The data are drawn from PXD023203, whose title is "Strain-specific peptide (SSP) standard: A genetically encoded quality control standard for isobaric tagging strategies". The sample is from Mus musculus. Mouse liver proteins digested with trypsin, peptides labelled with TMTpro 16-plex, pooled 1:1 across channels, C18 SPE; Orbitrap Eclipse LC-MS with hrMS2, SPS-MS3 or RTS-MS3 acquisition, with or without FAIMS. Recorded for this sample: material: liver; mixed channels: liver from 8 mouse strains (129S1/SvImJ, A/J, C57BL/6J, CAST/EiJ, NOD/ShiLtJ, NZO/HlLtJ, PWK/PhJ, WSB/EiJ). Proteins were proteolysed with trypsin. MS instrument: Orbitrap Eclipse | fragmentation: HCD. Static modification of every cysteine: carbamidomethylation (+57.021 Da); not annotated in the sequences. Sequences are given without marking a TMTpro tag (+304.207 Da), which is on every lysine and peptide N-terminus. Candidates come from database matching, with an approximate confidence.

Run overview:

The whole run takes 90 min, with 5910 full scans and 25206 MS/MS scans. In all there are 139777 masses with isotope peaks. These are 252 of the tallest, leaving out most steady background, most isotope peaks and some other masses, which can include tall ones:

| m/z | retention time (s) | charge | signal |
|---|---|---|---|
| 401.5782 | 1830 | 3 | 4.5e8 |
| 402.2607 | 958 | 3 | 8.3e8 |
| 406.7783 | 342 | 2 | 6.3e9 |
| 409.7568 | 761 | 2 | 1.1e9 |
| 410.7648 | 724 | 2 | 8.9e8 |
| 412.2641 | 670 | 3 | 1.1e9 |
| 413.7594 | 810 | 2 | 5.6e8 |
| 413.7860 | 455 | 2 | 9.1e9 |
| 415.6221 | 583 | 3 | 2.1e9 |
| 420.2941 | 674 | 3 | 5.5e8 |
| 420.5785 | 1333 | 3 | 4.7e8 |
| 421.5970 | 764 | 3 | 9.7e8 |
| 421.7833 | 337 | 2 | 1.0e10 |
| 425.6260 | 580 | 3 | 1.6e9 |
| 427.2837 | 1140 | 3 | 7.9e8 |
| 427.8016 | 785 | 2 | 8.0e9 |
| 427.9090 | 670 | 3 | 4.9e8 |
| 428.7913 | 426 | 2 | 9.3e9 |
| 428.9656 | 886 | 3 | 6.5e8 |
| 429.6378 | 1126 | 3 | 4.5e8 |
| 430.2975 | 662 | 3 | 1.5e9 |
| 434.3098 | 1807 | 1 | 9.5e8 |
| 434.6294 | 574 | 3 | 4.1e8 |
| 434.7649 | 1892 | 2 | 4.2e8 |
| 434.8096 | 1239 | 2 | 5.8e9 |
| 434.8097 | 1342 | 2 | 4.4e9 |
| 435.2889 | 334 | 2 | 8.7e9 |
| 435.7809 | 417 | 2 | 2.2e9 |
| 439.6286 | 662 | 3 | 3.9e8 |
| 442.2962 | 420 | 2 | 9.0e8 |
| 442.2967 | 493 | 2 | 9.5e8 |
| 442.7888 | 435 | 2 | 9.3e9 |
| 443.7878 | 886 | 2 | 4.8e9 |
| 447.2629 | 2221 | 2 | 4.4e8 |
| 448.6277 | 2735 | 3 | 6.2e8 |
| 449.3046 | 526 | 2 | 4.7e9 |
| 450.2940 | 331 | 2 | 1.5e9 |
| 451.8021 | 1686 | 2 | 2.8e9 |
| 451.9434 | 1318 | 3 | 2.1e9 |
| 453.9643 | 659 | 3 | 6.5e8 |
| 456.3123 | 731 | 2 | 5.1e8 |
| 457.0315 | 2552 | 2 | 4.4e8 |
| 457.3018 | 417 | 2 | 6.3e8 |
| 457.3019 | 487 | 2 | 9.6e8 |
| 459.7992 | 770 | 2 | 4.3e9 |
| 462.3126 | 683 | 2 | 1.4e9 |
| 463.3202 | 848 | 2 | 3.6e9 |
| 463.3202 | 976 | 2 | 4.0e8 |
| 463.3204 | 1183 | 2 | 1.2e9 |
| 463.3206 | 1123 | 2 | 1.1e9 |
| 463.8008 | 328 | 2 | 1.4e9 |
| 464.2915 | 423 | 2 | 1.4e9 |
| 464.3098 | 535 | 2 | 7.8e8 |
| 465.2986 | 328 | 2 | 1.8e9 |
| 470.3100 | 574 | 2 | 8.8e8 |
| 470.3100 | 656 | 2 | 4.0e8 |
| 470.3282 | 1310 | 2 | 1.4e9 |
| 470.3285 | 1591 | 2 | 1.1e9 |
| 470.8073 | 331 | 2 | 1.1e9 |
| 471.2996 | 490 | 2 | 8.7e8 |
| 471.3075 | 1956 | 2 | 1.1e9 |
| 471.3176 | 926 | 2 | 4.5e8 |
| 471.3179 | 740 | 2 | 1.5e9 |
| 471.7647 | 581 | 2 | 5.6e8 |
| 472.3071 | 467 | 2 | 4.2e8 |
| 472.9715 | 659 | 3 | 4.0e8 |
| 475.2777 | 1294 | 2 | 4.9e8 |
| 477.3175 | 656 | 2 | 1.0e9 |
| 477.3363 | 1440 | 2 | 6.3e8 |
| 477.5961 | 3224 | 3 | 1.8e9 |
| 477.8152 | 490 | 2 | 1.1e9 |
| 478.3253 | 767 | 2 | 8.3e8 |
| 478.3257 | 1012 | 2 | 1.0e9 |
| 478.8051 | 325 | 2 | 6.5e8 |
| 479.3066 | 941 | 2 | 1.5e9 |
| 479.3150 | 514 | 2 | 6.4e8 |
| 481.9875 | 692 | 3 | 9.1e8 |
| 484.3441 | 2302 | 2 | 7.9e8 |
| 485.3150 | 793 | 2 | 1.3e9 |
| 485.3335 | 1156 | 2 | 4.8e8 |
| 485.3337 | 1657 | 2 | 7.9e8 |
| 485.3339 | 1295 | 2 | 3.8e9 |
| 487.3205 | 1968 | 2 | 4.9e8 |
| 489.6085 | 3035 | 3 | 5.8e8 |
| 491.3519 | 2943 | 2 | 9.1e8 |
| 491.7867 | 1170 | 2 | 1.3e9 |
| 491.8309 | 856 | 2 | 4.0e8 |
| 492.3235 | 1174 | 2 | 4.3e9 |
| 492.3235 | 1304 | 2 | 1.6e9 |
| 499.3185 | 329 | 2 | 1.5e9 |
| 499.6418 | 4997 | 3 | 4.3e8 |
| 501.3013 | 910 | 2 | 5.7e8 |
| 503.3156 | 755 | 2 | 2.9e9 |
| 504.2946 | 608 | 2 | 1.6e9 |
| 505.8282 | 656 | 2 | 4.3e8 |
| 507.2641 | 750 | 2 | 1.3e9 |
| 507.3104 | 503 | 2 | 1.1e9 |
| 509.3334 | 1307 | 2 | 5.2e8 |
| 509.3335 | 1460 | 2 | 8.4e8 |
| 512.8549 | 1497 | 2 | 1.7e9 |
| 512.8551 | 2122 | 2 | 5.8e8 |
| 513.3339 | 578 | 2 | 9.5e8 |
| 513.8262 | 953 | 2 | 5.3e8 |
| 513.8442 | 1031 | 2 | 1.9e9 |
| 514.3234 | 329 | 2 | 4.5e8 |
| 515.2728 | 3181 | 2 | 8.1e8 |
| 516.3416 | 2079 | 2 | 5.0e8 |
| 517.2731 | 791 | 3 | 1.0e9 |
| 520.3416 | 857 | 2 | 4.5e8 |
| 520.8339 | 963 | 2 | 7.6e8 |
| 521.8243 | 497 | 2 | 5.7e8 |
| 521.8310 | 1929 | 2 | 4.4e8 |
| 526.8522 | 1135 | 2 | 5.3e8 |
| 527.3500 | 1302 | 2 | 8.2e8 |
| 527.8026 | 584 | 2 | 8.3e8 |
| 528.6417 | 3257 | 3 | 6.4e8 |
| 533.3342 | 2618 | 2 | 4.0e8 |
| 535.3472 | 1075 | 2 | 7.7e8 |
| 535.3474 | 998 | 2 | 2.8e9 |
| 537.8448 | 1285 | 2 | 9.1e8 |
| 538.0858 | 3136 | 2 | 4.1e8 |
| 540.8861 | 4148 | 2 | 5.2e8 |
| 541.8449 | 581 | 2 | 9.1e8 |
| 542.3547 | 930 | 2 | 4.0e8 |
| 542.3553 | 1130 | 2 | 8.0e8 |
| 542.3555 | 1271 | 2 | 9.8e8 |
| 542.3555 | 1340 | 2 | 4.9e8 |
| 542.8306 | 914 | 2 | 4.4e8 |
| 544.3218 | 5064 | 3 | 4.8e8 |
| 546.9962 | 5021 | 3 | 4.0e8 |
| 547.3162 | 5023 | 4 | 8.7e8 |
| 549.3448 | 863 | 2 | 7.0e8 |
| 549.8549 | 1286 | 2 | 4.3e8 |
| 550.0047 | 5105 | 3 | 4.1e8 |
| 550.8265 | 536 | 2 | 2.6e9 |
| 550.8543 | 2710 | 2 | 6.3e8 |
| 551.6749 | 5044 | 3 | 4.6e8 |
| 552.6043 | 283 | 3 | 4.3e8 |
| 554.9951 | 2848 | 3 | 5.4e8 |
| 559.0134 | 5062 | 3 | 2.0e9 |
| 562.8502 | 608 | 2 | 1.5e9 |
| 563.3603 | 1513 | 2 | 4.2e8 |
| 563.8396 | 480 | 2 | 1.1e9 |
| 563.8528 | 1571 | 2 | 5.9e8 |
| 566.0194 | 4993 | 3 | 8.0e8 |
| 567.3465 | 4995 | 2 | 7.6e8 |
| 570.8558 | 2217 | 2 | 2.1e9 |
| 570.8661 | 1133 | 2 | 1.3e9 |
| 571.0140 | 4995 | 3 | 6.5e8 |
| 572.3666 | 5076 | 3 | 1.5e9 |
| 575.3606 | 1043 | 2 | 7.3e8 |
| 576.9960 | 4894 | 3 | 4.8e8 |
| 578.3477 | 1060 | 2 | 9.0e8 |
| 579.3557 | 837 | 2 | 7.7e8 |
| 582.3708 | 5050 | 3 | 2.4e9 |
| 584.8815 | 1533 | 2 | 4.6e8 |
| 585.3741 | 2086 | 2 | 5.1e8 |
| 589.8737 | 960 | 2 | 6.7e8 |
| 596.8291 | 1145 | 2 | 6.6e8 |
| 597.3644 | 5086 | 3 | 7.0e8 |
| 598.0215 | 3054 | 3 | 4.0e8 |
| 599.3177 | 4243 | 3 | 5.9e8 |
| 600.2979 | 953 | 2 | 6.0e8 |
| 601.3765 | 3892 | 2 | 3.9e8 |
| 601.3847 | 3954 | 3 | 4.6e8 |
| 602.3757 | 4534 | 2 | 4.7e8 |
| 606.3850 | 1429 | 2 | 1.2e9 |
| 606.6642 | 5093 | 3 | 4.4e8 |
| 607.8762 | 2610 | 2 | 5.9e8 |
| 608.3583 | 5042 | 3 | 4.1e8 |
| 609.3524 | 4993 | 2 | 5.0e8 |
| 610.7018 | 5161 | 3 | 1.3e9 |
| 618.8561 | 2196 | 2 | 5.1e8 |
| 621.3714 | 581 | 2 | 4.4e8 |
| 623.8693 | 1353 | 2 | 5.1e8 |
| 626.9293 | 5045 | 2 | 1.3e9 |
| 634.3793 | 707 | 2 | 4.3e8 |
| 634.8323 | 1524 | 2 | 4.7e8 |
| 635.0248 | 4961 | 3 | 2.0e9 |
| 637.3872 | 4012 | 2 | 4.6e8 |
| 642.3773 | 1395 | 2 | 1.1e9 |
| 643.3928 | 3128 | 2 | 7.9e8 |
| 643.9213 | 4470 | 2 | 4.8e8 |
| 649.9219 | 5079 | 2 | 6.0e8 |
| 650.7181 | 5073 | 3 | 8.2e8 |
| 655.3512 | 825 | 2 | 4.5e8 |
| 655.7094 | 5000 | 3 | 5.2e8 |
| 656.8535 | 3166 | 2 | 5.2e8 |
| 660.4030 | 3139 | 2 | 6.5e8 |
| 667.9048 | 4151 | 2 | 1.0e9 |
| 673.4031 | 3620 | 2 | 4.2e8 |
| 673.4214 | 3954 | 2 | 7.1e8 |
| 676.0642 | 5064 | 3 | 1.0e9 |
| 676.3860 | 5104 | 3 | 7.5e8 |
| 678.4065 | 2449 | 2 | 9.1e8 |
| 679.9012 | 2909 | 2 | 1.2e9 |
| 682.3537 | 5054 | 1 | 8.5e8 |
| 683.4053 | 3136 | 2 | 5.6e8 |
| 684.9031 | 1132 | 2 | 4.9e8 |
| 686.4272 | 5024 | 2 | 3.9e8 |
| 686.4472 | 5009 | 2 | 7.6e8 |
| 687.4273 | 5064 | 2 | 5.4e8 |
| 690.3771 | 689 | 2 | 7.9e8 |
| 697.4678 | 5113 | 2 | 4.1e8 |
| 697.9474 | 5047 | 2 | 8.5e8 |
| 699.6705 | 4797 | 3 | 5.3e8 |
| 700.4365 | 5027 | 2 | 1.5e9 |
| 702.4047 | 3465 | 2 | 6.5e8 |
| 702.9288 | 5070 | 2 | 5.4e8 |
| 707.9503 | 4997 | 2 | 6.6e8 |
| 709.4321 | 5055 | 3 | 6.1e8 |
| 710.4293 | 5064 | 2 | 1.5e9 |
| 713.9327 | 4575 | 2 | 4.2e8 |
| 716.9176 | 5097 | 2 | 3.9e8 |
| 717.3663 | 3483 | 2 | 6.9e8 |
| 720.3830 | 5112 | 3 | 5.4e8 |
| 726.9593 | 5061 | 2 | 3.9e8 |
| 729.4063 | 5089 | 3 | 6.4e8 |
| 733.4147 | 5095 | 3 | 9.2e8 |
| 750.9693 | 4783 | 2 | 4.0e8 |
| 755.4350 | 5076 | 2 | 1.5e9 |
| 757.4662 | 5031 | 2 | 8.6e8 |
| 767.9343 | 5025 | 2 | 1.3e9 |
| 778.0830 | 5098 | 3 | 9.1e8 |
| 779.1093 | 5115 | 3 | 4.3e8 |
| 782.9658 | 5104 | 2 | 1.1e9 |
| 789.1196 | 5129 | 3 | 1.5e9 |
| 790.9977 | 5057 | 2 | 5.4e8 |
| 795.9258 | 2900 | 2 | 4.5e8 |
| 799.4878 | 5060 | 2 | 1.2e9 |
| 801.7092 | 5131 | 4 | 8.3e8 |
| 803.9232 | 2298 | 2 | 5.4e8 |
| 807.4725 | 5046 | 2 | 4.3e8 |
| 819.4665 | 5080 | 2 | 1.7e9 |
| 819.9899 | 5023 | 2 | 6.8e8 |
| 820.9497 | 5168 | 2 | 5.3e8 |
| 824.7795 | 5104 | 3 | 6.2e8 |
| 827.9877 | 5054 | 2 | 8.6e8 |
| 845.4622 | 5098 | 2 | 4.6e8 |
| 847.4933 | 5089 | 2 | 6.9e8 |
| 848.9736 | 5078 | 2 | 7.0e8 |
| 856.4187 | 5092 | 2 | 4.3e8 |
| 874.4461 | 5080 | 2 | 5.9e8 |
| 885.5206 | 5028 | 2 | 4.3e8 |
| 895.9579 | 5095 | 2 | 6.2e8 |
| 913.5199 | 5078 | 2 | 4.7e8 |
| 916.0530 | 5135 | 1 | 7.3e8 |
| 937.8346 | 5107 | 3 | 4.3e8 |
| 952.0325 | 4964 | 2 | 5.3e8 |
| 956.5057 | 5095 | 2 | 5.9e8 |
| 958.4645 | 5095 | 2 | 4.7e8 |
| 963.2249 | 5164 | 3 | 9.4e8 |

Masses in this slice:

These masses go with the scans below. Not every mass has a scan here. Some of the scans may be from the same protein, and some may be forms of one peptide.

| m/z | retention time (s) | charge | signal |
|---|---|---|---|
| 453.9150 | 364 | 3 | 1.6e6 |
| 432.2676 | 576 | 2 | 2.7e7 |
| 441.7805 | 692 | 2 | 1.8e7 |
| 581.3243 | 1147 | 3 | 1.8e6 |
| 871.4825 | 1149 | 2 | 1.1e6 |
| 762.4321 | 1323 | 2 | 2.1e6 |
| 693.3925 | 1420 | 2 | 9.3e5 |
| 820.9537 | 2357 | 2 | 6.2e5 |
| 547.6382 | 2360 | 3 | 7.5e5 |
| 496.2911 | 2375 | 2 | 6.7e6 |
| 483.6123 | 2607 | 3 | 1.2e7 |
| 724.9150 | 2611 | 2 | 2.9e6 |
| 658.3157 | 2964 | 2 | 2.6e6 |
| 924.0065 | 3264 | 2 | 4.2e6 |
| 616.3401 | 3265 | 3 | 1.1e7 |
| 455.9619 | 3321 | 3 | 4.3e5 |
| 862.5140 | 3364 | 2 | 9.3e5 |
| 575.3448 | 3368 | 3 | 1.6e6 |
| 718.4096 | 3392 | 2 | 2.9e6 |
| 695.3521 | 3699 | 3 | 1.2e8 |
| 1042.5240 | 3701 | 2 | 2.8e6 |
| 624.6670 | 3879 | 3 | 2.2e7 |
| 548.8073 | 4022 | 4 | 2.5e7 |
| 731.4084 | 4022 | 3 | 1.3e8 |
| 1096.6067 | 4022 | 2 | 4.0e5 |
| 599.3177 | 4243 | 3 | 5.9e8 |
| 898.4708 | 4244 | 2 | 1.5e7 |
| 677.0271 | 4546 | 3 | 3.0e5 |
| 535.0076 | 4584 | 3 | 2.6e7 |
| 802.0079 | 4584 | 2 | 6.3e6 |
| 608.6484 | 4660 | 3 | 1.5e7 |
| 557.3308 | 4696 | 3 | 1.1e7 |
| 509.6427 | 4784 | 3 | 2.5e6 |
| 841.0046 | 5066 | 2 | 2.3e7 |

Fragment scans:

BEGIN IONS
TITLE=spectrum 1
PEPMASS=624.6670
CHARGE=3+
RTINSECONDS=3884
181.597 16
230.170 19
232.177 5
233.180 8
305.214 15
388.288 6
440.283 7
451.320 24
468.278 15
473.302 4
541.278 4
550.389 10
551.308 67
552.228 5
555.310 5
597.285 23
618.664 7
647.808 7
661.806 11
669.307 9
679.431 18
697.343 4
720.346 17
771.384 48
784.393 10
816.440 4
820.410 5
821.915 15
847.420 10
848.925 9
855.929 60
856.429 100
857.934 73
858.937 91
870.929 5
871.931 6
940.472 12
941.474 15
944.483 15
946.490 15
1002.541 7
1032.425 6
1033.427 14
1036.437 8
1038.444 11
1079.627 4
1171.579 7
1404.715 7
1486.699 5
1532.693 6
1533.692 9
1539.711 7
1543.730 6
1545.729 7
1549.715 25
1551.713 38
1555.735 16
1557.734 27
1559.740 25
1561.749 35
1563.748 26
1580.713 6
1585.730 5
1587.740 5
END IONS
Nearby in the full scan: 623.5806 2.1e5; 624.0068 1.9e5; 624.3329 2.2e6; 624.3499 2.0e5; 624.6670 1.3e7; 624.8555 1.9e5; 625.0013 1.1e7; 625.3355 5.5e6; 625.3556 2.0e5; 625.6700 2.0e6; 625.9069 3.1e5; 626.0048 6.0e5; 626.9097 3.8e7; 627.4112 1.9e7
Best hit: no confident match

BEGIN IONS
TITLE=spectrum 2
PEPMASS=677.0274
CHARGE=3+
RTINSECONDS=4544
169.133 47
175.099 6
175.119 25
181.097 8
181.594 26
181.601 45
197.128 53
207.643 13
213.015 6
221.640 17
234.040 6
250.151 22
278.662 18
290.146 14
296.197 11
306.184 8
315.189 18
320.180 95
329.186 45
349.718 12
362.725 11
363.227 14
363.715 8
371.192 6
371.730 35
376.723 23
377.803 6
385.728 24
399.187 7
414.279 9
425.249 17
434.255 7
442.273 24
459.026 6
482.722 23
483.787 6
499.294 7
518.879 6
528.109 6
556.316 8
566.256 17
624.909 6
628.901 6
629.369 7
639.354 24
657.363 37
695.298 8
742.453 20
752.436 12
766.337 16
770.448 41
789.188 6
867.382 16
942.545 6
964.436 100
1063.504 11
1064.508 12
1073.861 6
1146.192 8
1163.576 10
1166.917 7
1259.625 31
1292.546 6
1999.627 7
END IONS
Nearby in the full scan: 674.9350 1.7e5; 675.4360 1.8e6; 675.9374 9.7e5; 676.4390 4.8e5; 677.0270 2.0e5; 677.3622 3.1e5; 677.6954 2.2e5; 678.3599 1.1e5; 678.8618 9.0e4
Best hit: HGGTIPVVPTAEFQ(deam)DR
Est. probability: 98%
Source protein: Glutamate dehydrogenase 1, mitochondrial (Glud1, P26443)
Annotated peaks: int PV-CO at 169.133 | y1 at 175.119 | int PV at 197.128 | b1(2+) at 221.640 | b2(2+) at 250.151 | b3(2+) at 278.662 | y2 at 290.146 | int PVV at 296.197 | b4-H2O(2+) at 320.180 | b4(2+) at 329.186 | b5-H2O(2+) at 376.723 | b5(2+) at 385.728 | int PTAE at 399.187 | a1 at 414.279 | b6-H2O(2+) at 425.249 | b6(2+) at 434.255 | b1 at 442.273 | y8(2+) at 482.722 | b7(2+) at 483.787 | b2 at 499.294 | b3 at 556.316 | y4 at 566.256 | a4 at 629.369 | b4-H2O at 639.354 | b4 at 657.363 | y5 at 695.298 | a5 at 742.453 | b5-H2O at 752.436 | y6 at 766.337 | b5 at 770.448 | y7 at 867.382 | y8 at 964.436 | y9 at 1063.504 | y9 13C at 1064.508 | y11 at 1259.625

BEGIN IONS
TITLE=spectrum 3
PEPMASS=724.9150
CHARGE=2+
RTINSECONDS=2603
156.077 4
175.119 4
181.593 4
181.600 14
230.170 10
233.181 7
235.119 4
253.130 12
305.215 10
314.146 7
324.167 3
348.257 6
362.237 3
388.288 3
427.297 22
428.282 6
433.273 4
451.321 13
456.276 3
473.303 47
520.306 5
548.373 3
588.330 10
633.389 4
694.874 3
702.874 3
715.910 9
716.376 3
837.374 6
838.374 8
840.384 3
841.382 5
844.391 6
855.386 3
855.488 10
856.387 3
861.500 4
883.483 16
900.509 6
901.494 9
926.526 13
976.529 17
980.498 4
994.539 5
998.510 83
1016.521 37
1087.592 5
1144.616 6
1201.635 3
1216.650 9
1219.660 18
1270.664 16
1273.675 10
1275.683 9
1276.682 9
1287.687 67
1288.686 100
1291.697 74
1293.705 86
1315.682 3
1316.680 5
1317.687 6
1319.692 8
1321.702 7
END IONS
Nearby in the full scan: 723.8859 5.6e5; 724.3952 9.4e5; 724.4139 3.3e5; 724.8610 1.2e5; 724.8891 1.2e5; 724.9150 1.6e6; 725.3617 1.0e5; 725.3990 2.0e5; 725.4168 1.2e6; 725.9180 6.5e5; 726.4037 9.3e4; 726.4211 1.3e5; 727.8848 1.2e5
Best hit: GASIVEDK with a sodium ion in place of a proton (+21.982 Da) (unlocalised)
Est. probability: 90%
Source protein: Glutamate dehydrogenase 1, mitochondrial (Glud1, P26443)
Annotated peaks: whole tag at 305.215 | b1 at 362.237 | b2 at 433.273 | y1 at 451.321 | b3 at 520.306 | y2 at 588.330 | b4 at 633.389 | p-H2O(2+) at 715.910 | b6 at 861.500 | b7-H2O at 980.498 | b7 at 998.510 | y7 at 1087.592

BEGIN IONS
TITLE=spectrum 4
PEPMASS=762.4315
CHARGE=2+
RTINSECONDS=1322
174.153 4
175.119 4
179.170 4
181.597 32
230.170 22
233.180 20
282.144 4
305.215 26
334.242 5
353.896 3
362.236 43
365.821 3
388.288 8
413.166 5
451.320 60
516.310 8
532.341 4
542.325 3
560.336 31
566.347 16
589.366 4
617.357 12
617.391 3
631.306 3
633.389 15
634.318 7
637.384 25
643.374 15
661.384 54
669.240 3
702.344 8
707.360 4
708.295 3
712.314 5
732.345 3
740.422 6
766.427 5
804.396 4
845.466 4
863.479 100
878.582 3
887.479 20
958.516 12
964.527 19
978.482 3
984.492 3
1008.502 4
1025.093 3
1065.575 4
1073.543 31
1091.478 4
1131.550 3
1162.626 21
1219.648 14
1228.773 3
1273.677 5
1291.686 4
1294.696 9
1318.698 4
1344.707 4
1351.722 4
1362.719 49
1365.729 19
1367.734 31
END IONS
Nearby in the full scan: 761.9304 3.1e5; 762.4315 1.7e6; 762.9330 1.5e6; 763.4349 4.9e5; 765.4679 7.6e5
Best hit: GPTTPEADK
Est. probability: 99%
Source protein: Glutamate dehydrogenase 1, mitochondrial (Glud1, P26443)
Annotated peaks: whole tag at 305.215 | a1 at 334.242 | b1 at 362.236 | int PEAD at 413.166 | y1 at 451.320 | a3 at 532.341 | b3-H2O at 542.325 | b3 at 560.336 | y2 at 566.347 | a4 at 633.389 | y3 at 637.384 | b4-H2O at 643.374 | b4 at 661.384 | b5-H2O at 740.422 | y4 at 766.427 | y5-H2O at 845.466 | y5 at 863.479 | b6 at 887.479 | b7 at 958.516 | y6 at 964.527 | y7 at 1065.575 | b8 at 1073.543 | y8 at 1162.626

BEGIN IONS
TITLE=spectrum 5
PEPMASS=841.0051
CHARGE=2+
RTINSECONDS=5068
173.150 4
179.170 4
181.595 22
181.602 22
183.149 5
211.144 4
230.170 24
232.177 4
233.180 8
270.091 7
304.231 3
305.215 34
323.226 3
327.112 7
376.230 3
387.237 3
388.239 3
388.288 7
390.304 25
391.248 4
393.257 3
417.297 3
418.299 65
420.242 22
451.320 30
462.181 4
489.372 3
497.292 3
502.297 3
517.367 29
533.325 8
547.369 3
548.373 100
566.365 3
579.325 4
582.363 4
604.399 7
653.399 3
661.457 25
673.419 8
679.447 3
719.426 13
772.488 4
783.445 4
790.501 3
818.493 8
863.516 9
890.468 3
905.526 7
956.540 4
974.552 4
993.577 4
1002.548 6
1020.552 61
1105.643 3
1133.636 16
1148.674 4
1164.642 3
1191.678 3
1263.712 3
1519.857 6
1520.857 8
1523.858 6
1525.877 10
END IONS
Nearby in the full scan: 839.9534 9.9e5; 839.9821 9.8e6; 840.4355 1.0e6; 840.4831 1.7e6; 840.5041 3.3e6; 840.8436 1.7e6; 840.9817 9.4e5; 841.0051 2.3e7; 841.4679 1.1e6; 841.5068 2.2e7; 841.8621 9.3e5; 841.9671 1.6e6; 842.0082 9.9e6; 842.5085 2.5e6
Best hit: LVSS(fo)VSDLPK
Est. probability: 75%
Runners-up: LVSSVS(fo)DLPK, 10%
Source protein: Hydroxymethylglutaryl-CoA synthase, mitochondrial (Hmgcs2, P54869)
Annotated peaks (first sequence): int LP-CO at 183.149 | int LP at 211.144 | whole tag at 305.215 | a1 at 390.304 | b1 at 418.299 | y1 at 451.320 | a2 at 489.372 | b2 at 517.367 | y2 at 548.373 | b3 at 604.399 | y3 at 661.457 | b4 at 719.426 | a5 at 790.501 | b5 at 818.493 | y5 at 863.516 | b6 at 905.526 | b7-H2O at 1002.548 | b7 at 1020.552 | a8 at 1105.643 | b8 at 1133.636 | y8 at 1164.642 | y9 at 1263.712

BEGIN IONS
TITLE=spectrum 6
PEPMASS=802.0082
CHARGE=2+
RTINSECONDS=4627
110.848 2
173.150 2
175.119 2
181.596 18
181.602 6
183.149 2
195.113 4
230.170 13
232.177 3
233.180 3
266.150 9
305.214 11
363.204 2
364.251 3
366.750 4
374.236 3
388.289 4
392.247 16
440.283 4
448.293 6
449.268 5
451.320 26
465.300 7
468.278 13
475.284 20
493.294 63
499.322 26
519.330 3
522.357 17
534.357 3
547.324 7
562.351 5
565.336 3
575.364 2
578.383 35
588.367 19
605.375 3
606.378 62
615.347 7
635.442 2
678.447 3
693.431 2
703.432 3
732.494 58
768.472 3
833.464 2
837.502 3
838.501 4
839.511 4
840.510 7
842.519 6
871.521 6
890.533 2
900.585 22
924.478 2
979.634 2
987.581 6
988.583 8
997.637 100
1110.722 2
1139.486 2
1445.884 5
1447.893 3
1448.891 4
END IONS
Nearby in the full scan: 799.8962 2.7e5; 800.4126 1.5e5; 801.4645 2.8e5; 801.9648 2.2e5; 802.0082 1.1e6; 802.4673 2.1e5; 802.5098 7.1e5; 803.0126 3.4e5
Best hit: STIPPAPLAK
Est. probability: 99%
Source protein: Hydroxymethylglutaryl-CoA synthase, mitochondrial (Hmgcs2, P54869)
Annotated peaks: int PP at 195.113 | int PPA at 266.150 | whole tag at 305.214 | int PPAP at 363.204 | a1 at 364.251 | b1 at 392.247 | y1 at 451.320 | a2 at 465.300 | b2-H2O at 475.284 | b2 at 493.294 | y7(2+) at 499.322 | y2 at 522.357 | int PPAPLA at 547.324 | a3 at 578.383 | b3-H2O at 588.367 | b3 at 606.378 | y3 at 635.442 | b4 at 703.432 | y4 at 732.494 | b6 at 871.521 | y6 at 900.585 | y7 at 997.637 | y8 at 1110.722

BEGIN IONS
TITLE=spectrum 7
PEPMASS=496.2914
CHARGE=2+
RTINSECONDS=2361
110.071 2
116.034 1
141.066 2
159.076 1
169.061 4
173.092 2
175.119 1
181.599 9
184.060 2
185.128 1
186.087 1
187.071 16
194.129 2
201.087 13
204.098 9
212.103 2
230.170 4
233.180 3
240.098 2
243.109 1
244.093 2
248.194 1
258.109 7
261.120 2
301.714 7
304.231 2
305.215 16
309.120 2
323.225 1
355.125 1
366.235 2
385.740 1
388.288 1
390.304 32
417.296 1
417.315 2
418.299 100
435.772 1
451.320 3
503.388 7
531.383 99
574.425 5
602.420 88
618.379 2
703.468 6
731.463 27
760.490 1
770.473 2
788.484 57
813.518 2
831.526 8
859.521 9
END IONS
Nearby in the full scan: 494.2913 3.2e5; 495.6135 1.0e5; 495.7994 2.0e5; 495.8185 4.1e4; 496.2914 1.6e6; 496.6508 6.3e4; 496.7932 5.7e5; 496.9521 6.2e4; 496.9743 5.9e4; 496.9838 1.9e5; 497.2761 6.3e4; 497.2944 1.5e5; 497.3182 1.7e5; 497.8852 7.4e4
Best hit: IIAEGAN
Est. probability: 99%
Source protein: Glutamate dehydrogenase 1, mitochondrial (Glud1, P26443)
Annotated peaks: y1-NH3 at 116.034 | int AE-CO at 173.092 | int IA at 185.128 | y2-H2O at 186.087 | y2-NH3 at 187.071 | int AE at 201.087 | y2 at 204.098 | int AEG-H2O at 240.098 | y3-H2O at 243.109 | y3-NH3 at 244.093 | int AEG at 258.109 | y3 at 261.120 | whole tag at 305.215 | a1 at 390.304 | b1 at 418.299 | a2 at 503.388 | b2 at 531.383 | a3 at 574.425 | b3 at 602.420 | a4 at 703.468 | b4 at 731.463 | a5 at 760.490 | b5-H2O at 770.473 | b5 at 788.484 | a6 at 831.526 | b6 at 859.521

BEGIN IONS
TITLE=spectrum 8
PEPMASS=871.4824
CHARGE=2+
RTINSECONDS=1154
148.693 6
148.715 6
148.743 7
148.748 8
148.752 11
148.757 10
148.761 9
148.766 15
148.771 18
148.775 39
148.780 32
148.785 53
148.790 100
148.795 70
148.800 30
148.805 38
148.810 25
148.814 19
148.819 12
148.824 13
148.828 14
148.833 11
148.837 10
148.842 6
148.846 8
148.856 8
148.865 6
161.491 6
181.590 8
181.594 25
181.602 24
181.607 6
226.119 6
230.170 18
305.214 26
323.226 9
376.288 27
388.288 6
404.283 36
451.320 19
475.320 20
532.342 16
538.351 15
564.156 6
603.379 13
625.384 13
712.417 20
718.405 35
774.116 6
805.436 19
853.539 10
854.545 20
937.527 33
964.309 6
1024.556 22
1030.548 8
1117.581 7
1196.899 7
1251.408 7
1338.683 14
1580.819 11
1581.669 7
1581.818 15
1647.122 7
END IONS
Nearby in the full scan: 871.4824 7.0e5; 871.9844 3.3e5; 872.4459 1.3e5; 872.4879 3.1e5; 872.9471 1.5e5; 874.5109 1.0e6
Best hit: VAGADSPQSSSK
Est. probability: 99%
Source protein: Isoleucine--tRNA ligase, mitochondrial (Iars2, Q8BIJ6)
Annotated peaks: whole tag at 305.214 | a1 at 376.288 | b1 at 404.283 | y1 at 451.320 | b2 at 475.320 | b3 at 532.342 | y2 at 538.351 | b4 at 603.379 | y3 at 625.384 | y4 at 712.417 | b5 at 718.405 | b6 at 805.436 | y6 at 937.527 | y7 at 1024.556 | b8 at 1030.548 | b9 at 1117.581 | y11 at 1338.683

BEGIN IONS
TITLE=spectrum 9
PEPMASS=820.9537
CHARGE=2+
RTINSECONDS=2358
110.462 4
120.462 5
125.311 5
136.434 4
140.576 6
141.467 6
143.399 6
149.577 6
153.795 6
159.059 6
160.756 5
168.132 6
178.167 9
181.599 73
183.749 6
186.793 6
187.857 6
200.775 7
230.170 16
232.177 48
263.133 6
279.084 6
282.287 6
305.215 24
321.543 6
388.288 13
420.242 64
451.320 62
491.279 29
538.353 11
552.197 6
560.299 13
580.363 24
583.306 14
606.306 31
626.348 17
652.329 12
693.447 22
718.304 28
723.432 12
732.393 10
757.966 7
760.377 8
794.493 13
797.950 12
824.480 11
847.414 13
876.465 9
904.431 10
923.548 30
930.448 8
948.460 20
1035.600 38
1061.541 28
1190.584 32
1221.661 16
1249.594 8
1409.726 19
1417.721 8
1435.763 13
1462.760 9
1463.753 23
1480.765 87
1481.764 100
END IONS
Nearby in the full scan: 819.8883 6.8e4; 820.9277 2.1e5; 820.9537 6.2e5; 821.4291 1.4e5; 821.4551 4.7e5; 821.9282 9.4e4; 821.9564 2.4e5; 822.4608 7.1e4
Best hit: DAS(fo)PGSTLEK
Est. probability: 90%
Source protein: a variant or close relative of Hydroxymethylglutaryl-CoA synthase, mitochondrial (Hmgcs2, P54869)
Annotated peaks: whole tag at 305.215 | b1 at 420.242 | y1 at 451.320 | b2 at 491.279 | y2 at 580.363 | b3 at 606.306 | y3 at 693.447 | a5 at 732.393 | b5 at 760.377 | y4 at 794.493 | b6 at 847.414 | b7-H2O at 930.448 | b7 at 948.460 | y7 at 1035.600 | b8 at 1061.541 | b9 at 1190.584 | y9 at 1221.661

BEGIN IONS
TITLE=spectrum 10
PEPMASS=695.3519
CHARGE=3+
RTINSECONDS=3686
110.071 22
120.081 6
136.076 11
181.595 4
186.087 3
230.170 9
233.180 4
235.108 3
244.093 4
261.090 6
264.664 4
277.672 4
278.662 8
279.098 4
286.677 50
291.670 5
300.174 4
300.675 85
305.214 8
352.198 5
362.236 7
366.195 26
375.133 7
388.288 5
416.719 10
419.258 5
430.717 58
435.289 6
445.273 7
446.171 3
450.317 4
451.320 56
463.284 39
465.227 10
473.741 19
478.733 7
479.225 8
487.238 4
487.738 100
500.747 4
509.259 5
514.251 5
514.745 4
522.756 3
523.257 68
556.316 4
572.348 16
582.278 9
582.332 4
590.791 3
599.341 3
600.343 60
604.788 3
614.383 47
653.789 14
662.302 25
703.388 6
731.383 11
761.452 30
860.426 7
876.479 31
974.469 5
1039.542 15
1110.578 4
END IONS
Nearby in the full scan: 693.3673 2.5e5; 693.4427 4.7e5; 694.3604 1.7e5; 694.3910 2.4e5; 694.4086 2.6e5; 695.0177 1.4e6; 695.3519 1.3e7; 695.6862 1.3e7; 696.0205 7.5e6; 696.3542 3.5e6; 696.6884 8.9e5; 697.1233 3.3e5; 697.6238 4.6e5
Best hit: GTHMENAYDFYK
Est. probability: 99%
Source protein: Hydroxymethylglutaryl-CoA synthase, mitochondrial (Hmgcs2, P54869)
Annotated peaks: immonium H at 110.071 | immonium F at 120.081 | immonium Y at 136.076 | int NA at 186.087 | int AY at 235.108 | int EN at 244.093 | int ME at 261.090 | int YD at 279.098 | b3-H2O(2+) at 291.670 | b3(2+) at 300.675 | whole tag at 305.214 | b1 at 362.236 | b4(2+) at 366.195 | int MEN at 375.133 | b5(2+) at 430.717 | a2 at 435.289 | b2-H2O at 445.273 | int MENA at 446.171 | y1 at 451.320 | b2 at 463.284 | b6-H2O(2+) at 478.733 | b6-NH3(2+) at 479.225 | b6(2+) at 487.738 | b7-H2O(2+) at 514.251 | b7-NH3(2+) at 514.745 | b7(2+) at 523.257 | a3 at 572.348 | b3-H2O at 582.332 | b3 at 600.343 | b8(2+) at 604.788 | y2 at 614.383 | b9-NH3(2+) at 653.789 | b9(2+) at 662.302 | a4 at 703.388 | b4 at 731.383 | y3 at 761.452 | b5 at 860.426 | y4 at 876.479 | b6 at 974.469 | y5 at 1039.542 | y6 at 1110.578

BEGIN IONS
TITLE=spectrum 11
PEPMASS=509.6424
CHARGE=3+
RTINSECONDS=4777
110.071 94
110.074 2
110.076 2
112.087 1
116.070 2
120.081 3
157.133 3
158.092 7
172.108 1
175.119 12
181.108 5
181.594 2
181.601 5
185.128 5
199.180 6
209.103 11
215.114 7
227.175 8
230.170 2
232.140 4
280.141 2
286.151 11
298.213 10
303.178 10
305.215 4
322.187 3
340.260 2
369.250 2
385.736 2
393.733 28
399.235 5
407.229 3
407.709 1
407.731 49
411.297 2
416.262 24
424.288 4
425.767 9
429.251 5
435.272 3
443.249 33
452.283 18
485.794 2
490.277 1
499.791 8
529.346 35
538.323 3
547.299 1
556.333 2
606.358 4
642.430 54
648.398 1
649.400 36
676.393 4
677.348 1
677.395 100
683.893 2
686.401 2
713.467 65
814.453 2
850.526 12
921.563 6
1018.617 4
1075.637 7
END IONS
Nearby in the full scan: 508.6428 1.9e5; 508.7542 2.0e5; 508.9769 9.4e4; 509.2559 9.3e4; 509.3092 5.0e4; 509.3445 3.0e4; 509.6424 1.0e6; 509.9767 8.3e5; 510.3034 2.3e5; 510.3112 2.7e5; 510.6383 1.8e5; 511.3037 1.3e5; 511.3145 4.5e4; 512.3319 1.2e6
Best hit: FGPAHALIIAGR
Est. probability: 99%
Source protein: Solute carrier family 2, facilitated glucose transporter member 2 (Slc2a2, P14246)
Annotated peaks: immonium H at 110.071 | immonium R-NH3 at 112.087 | immonium F at 120.081 | int AL-CO at 157.133 | y1-NH3 at 158.092 | y1 at 175.119 | int AH-CO at 181.108 | int AL at 185.128 | int LI-CO at 199.180 | int AH at 209.103 | y2-NH3 at 215.114 | int LI at 227.175 | y2 at 232.140 | int AHA at 280.141 | y3-NH3 at 286.151 | int ALI at 298.213 | y3 at 303.178 | whole tag at 305.215 | int HAL at 322.187 | int LII at 340.260 | y4-NH3 at 399.235 | b5(2+) at 407.731 | int ALII at 411.297 | y4 at 416.262 | a1 at 424.288 | y8(2+) at 425.767 | int HALI at 435.272 | b6(2+) at 443.249 | b1 at 452.283 | int PAHAL at 490.277 | b7(2+) at 499.791 | y5 at 529.346 | y11(2+) at 538.323 | b8(2+) at 556.333 | b3 at 606.358 | y6 at 642.430 | b10(2+) at 648.398 | a4 at 649.400 | b4 at 677.395 | y7 at 713.467 | b5 at 814.453 | y8 at 850.526 | y9 at 921.563 | y10 at 1018.617 | y11 at 1075.637

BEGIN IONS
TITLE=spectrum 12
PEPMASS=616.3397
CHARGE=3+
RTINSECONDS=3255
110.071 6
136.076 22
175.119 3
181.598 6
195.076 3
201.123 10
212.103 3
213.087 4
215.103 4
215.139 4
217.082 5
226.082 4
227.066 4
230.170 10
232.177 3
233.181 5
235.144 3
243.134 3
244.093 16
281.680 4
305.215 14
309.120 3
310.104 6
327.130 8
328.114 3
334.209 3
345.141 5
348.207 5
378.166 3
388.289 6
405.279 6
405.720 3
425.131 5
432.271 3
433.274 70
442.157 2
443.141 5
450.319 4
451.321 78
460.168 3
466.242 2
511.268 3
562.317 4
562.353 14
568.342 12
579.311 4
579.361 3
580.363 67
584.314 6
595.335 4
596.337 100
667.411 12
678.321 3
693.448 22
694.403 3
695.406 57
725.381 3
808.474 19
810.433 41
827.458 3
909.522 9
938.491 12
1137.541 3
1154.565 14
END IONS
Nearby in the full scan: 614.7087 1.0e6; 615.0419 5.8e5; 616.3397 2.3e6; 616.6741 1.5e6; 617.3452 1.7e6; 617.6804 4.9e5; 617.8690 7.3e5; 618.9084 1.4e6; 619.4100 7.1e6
Best hit: QYVDQTDLEK
Est. probability: 99%
Source protein: Hydroxymethylglutaryl-CoA synthase, mitochondrial (Hmgcs2, P54869)
Annotated peaks: immonium Y at 136.076 | int VD at 215.103 | int LE-CO at 215.139 | int TD at 217.082 | int LE at 243.134 | int DQ at 244.093 | y2-H2O(2+) at 281.680 | whole tag at 305.215 | int DQT-H2O at 327.130 | int DQT at 345.141 | int YVD at 378.166 | a1 at 405.279 | b1 at 433.274 | y1 at 451.321 | int DQTD at 460.168 | y2-H2O at 562.353 | a2 at 568.342 | b2-NH3 at 579.311 | y2 at 580.363 | b2 at 596.337 | a3 at 667.411 | y3 at 693.448 | b3 at 695.406 | y4 at 808.474 | b4 at 810.433 | y5 at 909.522 | b5 at 938.491 | b7-NH3 at 1137.541 | b7 at 1154.565

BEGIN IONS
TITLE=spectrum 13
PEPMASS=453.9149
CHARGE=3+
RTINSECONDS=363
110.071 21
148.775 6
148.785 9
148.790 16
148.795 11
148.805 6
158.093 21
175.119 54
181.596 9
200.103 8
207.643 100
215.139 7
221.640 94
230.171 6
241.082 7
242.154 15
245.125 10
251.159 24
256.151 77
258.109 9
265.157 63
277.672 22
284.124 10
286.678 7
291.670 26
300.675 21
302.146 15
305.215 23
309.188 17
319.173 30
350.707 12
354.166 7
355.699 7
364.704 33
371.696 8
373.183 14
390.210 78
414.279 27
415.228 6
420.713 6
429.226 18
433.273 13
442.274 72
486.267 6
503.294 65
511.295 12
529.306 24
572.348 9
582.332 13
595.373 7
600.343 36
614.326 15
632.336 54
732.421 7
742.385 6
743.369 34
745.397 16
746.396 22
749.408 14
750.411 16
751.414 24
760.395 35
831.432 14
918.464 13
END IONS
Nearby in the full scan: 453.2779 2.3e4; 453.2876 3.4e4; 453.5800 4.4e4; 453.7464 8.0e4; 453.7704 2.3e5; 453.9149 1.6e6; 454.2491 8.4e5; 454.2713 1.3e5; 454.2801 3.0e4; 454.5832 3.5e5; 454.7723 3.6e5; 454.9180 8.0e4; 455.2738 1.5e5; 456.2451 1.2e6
Best hit: HSAQELAGSR
Est. probability: 99%
Source protein: Hydroxymethylglutaryl-CoA synthase, mitochondrial (Hmgcs2, P54869)
Annotated peaks: immonium H at 110.071 | y1-NH3 at 158.093 | y1 at 175.119 | int AQ at 200.103 | b1(2+) at 221.640 | int LAG at 242.154 | y2-NH3 at 245.125 | b2-H2O(2+) at 256.151 | int QE at 258.109 | b2(2+) at 265.157 | b3-H2O(2+) at 291.670 | b3(2+) at 300.675 | y3-NH3 at 302.146 | whole tag at 305.215 | y3 at 319.173 | b4-H2O(2+) at 355.699 | b4(2+) at 364.704 | y7-H2O(2+) at 371.696 | y4-NH3 at 373.183 | y4 at 390.210 | a1 at 414.279 | b5-NH3(2+) at 420.713 | b5(2+) at 429.226 | b1 at 442.274 | y5-NH3 at 486.267 | y5 at 503.294 | b2-H2O at 511.295 | b2 at 529.306 | a3 at 572.348 | b3-H2O at 582.332 | b3 at 600.343 | y6-H2O at 614.326 | y6 at 632.336 | y7-H2O at 742.385 | y7-NH3 at 743.369 | y7 at 760.395 | y8 at 831.432 | y9 at 918.464

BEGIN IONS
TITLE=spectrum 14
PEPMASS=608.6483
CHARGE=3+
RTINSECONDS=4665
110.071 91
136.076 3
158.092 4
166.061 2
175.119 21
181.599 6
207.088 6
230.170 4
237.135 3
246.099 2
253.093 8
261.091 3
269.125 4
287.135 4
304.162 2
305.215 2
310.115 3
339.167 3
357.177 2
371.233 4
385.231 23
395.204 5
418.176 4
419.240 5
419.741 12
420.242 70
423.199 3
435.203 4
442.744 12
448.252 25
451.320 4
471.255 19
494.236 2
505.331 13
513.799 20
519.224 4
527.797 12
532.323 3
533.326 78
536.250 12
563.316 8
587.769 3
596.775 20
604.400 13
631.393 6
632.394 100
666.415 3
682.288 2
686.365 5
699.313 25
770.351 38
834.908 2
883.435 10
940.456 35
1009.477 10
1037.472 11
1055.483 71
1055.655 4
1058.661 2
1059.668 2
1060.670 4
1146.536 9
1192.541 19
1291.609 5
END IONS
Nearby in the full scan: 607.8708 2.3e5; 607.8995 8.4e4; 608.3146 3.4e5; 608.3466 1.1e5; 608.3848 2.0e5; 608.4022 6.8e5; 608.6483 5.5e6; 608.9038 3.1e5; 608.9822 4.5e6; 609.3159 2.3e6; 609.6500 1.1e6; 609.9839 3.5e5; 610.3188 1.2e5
Best hit: DIVHS(fo)GLAYTMER
Est. probability: 90%
Source protein: Glutamate dehydrogenase 1, mitochondrial (Glud1, P26443)
Annotated peaks: immonium H at 110.071 | immonium Y at 136.076 | y1-NH3 at 158.092 | y1 at 175.119 | int VH at 237.135 | int HS(fo) at 253.093 | int ME at 261.091 | y2-NH3 at 287.135 | y2 at 304.162 | whole tag at 305.215 | int HS(fo)G at 310.115 | int S(fo)GLA at 357.177 | b4(2+) at 385.231 | y3-NH3 at 418.176 | b1 at 420.242 | int HS(fo)GL at 423.199 | y3 at 435.203 | b5(2+) at 442.744 | b6(2+) at 471.255 | a2 at 505.331 | y4-NH3 at 519.224 | b7(2+) at 527.797 | b2 at 533.326 | y4 at 536.250 | b8(2+) at 563.316 | y10-H2O(2+) at 587.769 | y10(2+) at 596.775 | a3 at 604.400 | b3 at 632.394 | y5-NH3 at 682.288 | b10-H2O(2+) at 686.365 | y5 at 699.313 | y6 at 770.351 | y7 at 883.435 | y8 at 940.456 | y9-H2O at 1037.472 | y9 at 1055.483 | y10 at 1192.541 | y11 at 1291.609

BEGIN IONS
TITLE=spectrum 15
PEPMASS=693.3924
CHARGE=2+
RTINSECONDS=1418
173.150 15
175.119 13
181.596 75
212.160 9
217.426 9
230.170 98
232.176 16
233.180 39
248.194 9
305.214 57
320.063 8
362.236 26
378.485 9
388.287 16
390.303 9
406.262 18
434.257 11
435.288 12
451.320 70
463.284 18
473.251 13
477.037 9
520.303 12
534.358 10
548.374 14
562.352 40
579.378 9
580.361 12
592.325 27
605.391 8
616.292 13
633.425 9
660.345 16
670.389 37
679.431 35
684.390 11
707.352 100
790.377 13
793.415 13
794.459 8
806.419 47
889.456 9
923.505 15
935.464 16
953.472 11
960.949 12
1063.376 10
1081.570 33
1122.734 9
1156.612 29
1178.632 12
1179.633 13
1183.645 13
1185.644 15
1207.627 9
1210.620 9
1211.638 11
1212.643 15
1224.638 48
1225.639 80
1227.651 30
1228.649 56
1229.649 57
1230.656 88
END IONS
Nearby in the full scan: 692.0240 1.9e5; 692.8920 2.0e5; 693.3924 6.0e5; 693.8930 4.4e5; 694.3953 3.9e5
Best hit: GTEDVT(fo)K
Est. probability: 90%
Source protein: Solute carrier family 2, facilitated glucose transporter member 2 (Slc2a2, P14246)
Annotated peaks: whole tag at 305.214 | b1 at 362.236 | a2 at 435.288 | y1 at 451.320 | b2 at 463.284 | y2-H2O at 562.352 | y2 at 580.361 | b3 at 592.325 | y3 at 679.431 | p-H2O(2+) at 684.390 | b4 at 707.352 | y4 at 794.459 | b5 at 806.419 | y5 at 923.505 | b6 at 935.464

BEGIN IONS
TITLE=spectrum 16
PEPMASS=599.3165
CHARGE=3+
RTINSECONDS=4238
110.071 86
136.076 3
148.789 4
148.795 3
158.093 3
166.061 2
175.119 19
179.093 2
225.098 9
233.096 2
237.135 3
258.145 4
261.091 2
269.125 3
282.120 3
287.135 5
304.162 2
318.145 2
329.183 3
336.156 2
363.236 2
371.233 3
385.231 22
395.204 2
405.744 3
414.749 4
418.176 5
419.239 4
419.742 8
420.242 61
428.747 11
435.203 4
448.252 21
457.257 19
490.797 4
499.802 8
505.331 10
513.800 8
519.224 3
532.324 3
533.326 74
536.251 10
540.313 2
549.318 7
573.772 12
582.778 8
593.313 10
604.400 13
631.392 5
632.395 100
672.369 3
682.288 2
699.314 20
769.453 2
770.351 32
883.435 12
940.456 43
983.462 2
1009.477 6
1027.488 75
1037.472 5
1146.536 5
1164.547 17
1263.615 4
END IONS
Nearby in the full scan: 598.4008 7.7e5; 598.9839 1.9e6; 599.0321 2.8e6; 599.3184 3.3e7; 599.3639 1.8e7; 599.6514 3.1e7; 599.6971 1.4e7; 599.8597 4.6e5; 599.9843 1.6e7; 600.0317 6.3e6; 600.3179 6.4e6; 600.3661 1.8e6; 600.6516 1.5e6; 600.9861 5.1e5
Compared with scan 14, the neutral mass is about 28.00 Da lighter. The peaks in common include that scan's y1, y2, y3, y4, y5, y6, y7 and y8. Moved by the same mass, divided by the ion's charge: that scan's b5(2+) to 428.747, b6(2+) to 457.257, b7(2+) to 513.800, b8(2+) to 549.318, y9 to 1027.488.
Best hit: DIVHSGLAYTMER
Est. probability: 99%
Source protein: Glutamate dehydrogenase 1, mitochondrial (Glud1, P26443)
Annotated peaks: immonium H at 110.071 | immonium Y at 136.076 | y1-NH3 at 158.093 | y1 at 175.119 | int HS at 225.098 | int TM at 233.096 | int VH at 237.135 | int SGL at 258.145 | int ME at 261.091 | int HSG at 282.120 | y2-NH3 at 287.135 | y2 at 304.162 | int AYT-H2O at 318.145 | int SGLA at 329.183 | int AYT at 336.156 | b4(2+) at 385.231 | int HSGL at 395.204 | y3-NH3 at 418.176 | b5-H2O(2+) at 419.742 | b1 at 420.242 | b5(2+) at 428.747 | y3 at 435.203 | b6-H2O(2+) at 448.252 | b6(2+) at 457.257 | a2 at 505.331 | b7(2+) at 513.800 | y4-NH3 at 519.224 | b2 at 533.326 | y4 at 536.251 | b8-H2O(2+) at 540.313 | b8(2+) at 549.318 | y10-H2O(2+) at 573.772 | y10(2+) at 582.778 | p-H2O(3+) at 593.313 | a3 at 604.400 | b3 at 632.395 | b10-H2O(2+) at 672.369 | y5-NH3 at 682.288 | y5 at 699.314 | b4 at 769.453 | y6 at 770.351 | y7 at 883.435 | y8 at 940.456 | y9-H2O at 1009.477 | y9 at 1027.488 | y10-H2O at 1146.536 | y10 at 1164.547 | y11 at 1263.615

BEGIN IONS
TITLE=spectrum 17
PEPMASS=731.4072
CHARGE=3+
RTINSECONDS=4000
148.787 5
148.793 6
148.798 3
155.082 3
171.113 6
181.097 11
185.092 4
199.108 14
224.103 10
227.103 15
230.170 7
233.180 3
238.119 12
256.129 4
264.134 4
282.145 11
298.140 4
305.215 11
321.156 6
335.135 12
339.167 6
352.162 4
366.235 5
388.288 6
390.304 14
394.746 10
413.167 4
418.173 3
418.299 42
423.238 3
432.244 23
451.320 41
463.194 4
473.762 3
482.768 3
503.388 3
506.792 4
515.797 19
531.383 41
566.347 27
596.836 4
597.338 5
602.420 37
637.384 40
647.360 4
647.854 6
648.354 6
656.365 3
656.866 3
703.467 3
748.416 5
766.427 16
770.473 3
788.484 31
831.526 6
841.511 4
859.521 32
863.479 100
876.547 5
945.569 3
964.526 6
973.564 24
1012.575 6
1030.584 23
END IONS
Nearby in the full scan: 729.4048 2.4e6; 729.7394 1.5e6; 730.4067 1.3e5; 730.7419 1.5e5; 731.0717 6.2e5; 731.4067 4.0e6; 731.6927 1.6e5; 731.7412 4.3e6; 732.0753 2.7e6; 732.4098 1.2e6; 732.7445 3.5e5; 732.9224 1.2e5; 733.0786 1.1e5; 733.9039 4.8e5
Compared with scan 4, this peptide measures about 668.35 Da heavier. Recurring here: scan 4's y1, y2, y3, y4, y5 and y6. Shifted by that mass: scan 4's b1 to 1030.584 (b8 here).
Best hit: IIAEGANGPTTPEADK
Est. probability: 99%
Source protein: Glutamate dehydrogenase 1, mitochondrial (Glud1, P26443)
Annotated peaks: int GP at 155.082 | int PT-CO at 171.113 | int PT-H2O at 181.097 | int PT at 199.108 | int PE at 227.103 | int GPT-H2O at 238.119 | int GPT at 256.129 | int PEA at 298.140 | whole tag at 305.215 | a1 at 390.304 | int PEAD at 413.167 | b1 at 418.299 | y5-H2O(2+) at 423.238 | y5(2+) at 432.244 | y1 at 451.320 | y6-H2O(2+) at 473.762 | y6(2+) at 482.768 | a2 at 503.388 | b2 at 531.383 | y2 at 566.347 | b3 at 602.420 | y3 at 637.384 | y4-H2O at 748.416 | y4 at 766.427 | b5-H2O at 770.473 | b5 at 788.484 | a6 at 831.526 | b6-H2O at 841.511 | b6 at 859.521 | y5 at 863.479 | a7 at 945.569 | y6 at 964.526 | b7 at 973.564 | b8-H2O at 1012.575 | b8 at 1030.584

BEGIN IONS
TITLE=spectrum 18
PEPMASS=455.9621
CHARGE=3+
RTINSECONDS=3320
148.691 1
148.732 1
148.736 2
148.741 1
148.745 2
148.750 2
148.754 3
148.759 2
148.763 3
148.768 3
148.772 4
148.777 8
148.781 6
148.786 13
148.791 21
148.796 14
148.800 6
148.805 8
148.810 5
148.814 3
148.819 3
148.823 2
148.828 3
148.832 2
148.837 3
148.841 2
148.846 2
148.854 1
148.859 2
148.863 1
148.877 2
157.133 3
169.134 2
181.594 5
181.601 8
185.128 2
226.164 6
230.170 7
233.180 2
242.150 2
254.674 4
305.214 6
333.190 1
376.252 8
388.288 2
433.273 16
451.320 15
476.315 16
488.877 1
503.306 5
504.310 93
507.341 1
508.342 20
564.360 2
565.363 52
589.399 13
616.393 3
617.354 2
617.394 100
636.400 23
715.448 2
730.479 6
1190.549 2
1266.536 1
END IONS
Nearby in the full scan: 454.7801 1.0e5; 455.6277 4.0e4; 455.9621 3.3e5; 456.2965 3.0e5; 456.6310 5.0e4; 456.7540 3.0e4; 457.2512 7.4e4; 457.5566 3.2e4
Best hit: QALLAGGK
Est. probability: 99%
Source protein: G0/G1 switch protein 2 (G0s2, Q61585)
Annotated peaks: int AL-CO at 157.133 | int AL at 185.128 | y1(2+) at 226.164 | int LAG at 242.150 | y2(2+) at 254.674 | whole tag at 305.214 | b1 at 433.273 | y1 at 451.320 | a2 at 476.315 | b2 at 504.310 | y2 at 508.342 | y3 at 565.363 | a3 at 589.399 | b3 at 617.394 | y4 at 636.400 | b4 at 730.479

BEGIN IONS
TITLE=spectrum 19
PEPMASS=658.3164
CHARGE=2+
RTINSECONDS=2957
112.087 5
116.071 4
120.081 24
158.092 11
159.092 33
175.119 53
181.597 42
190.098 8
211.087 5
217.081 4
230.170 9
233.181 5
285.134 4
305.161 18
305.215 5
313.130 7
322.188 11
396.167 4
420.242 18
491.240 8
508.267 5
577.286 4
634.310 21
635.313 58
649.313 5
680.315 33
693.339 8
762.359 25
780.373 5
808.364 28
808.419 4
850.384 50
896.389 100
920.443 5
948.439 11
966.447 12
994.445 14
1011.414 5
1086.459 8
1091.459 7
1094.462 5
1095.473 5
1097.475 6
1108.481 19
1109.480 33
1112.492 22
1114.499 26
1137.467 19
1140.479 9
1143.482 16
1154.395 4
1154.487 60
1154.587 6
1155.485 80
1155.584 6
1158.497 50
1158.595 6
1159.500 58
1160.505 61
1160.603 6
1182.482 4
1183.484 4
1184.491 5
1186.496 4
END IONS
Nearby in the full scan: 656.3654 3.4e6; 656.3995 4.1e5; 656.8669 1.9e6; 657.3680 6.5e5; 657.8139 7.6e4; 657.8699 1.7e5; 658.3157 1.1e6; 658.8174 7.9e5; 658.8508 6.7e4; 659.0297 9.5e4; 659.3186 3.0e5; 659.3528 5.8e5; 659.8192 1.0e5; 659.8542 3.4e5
Best hit: DSEGS(fo)WFR
Est. probability: 90%
Source protein: Protein NipSnap homolog 1 (Nipsnap1, O55125)
Annotated peaks: immonium R-NH3 at 112.087 | immonium F at 120.081 | y1-NH3 at 158.092 | immonium W at 159.092 | y1 at 175.119 | y2-NH3 at 305.161 | whole tag at 305.215 | y2 at 322.188 | b1 at 420.242 | y3-NH3 at 491.240 | y3 at 508.267 | p-H2O(2+) at 649.313 | y5 at 680.315 | b4 at 693.339 | a5 at 780.373 | b5 at 808.364 | y7 at 896.389 | a6 at 966.447 | b6 at 994.445

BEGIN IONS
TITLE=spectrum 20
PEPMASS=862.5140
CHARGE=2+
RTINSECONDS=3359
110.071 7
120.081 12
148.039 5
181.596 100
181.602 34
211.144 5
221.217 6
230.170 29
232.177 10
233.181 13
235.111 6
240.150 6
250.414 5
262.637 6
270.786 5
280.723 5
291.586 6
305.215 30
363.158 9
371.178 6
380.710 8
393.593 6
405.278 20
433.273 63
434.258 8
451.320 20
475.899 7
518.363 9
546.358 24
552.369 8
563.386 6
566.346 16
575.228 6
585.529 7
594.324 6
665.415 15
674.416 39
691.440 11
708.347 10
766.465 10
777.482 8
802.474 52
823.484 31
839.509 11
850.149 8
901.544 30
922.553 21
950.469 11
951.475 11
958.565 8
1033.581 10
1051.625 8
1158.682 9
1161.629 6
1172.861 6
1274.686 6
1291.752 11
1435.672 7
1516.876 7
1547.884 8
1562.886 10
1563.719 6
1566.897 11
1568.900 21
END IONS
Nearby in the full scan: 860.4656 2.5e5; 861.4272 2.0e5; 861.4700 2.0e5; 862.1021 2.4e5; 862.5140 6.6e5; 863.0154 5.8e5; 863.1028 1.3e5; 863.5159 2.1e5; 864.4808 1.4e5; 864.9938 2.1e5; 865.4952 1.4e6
Best hit: QLQQVGTVS(fo)K
Est. probability: 90%
Source protein: Mitochondrial amidoxime reducing component 2 (Mtarc2, Q922Q1)
Annotated peaks: whole tag at 305.215 | a1 at 405.278 | b1 at 433.273 | y1 at 451.320 | a2 at 518.363 | b2 at 546.358 | y2 at 566.346 | y3 at 665.415 | b3 at 674.416 | y4 at 766.465 | b4 at 802.474 | y5 at 823.484 | b5 at 901.544 | y6 at 922.553 | b6 at 958.565 | y7-NH3 at 1033.581 | b8 at 1158.682 | y9 at 1291.752

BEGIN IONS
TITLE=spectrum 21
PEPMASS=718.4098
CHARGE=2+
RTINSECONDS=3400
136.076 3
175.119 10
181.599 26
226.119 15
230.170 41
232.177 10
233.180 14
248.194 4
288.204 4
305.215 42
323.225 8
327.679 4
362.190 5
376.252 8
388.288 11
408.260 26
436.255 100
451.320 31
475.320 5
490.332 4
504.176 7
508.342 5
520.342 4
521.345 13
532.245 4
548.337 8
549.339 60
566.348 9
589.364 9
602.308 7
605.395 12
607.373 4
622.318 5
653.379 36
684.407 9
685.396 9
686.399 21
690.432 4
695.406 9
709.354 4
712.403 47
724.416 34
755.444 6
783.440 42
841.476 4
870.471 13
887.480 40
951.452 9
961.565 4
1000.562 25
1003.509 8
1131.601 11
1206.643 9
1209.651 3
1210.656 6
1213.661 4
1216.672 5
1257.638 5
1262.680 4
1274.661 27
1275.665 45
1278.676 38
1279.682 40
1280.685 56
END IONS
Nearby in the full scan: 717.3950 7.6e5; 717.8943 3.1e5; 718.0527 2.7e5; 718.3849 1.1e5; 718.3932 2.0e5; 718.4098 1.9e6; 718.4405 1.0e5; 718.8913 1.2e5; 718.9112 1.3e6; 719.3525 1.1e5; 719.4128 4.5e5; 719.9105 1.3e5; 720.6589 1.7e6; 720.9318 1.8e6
Best hit: MIYASS(fo)K
Est. probability: 90%
Source protein: Cofilin-1 (Cfl1, P18760) (or a close relative)
Annotated peaks: immonium Y at 136.076 | whole tag at 305.215 | a1 at 408.260 | b1 at 436.255 | y1 at 451.320 | a2 at 521.345 | y2-H2O at 548.337 | b2 at 549.339 | y2 at 566.348 | y3 at 653.379 | a3 at 684.407 | b3 at 712.403 | y4 at 724.416 | a4 at 755.444 | b4 at 783.440 | b5 at 870.471 | y5 at 887.480 | y6 at 1000.562

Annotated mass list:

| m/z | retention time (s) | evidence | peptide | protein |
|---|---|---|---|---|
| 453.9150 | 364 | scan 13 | HSAQELAGSR | Hmgcs2 |
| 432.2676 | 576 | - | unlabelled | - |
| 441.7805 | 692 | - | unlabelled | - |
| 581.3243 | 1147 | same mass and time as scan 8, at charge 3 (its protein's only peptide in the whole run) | VAGADSPQSSSK | Iars2 (rests on one peptide) |
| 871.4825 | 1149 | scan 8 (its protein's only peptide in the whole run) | VAGADSPQSSSK | Iars2 (rests on one peptide) |
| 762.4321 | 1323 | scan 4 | GPTTPEADK | Glud1 |
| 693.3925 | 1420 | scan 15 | GTEDVT(fo)K | Slc2a2 |
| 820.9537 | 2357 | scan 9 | DAS(fo)PGSTLEK | a variant or close relative of Hmgcs2 |
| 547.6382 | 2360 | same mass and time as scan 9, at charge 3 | DAS(fo)PGSTLEK | a variant or close relative of Hmgcs2 |
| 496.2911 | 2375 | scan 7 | IIAEGAN | Glud1 |
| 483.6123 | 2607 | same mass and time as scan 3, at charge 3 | GASIVEDK plus a sodium ion in place of a proton (+21.982 Da), site not determined | Glud1 |
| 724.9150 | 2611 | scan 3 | GASIVEDK and a sodium ion in place of a proton (+21.982 Da), position not fixed by the fragments | Glud1 |
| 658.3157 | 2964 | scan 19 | DSEGS(fo)WFR | Nipsnap1 |
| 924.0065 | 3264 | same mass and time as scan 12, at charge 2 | QYVDQTDLEK | Hmgcs2 |
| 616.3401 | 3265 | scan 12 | QYVDQTDLEK | Hmgcs2 |
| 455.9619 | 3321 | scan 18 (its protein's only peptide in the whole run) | QALLAGGK | G0s2 (rests on one peptide) |
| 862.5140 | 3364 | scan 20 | QLQQVGTVS(fo)K | Mtarc2 |
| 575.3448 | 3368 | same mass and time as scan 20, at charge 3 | QLQQVGTVS(fo)K | Mtarc2 |
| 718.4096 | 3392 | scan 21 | MIYASS(fo)K | Cfl1 (or a close relative) |
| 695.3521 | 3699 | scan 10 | GTHMENAYDFYK | Hmgcs2 |
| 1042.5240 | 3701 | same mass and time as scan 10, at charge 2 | GTHMENAYDFYK | Hmgcs2 |
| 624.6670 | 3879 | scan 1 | unlabelled | - |
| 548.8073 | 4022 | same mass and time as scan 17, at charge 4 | IIAEGANGPTTPEADK | Glud1 |
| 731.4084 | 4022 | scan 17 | IIAEGANGPTTPEADK | Glud1 |
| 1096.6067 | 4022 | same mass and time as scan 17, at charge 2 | IIAEGANGPTTPEADK | Glud1 |
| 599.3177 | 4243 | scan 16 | DIVHSGLAYTMER | Glud1 |
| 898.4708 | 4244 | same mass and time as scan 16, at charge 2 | DIVHSGLAYTMER | Glud1 |
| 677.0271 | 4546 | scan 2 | HGGTIPVVPTAEFQ(deam)DR | Glud1 |
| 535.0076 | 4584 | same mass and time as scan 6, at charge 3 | STIPPAPLAK | Hmgcs2 |
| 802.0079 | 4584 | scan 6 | STIPPAPLAK | Hmgcs2 |
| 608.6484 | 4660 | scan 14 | DIVHS(fo)GLAYTMER | Glud1 |
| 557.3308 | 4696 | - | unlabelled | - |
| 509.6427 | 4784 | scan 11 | FGPAHALIIAGR | Slc2a2 |
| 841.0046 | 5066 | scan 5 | LVSS(fo)VSDLPK (site uncertain) | Hmgcs2 |

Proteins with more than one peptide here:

- Scans 2, 3, 4, 7, 14, 16 and 17: 6 peptides of Glutamate dehydrogenase 1, mitochondrial (Glud1, P26443). These scans cover residues 77-84, 400-415, 481-496 and 504-516 of its 558 residues.
- Scans 5, 6, 9, 10, 12 and 13: 6 peptides of Hydroxymethylglutaryl-CoA synthase, mitochondrial (Hmgcs2, P54869) or of its close relatives.
- Scans 11 and 15: 2 peptides of Solute carrier family 2, facilitated glucose transporter member 2 (Slc2a2, P14246). These scans cover residues 146-157 and 264-270 of its 523 residues.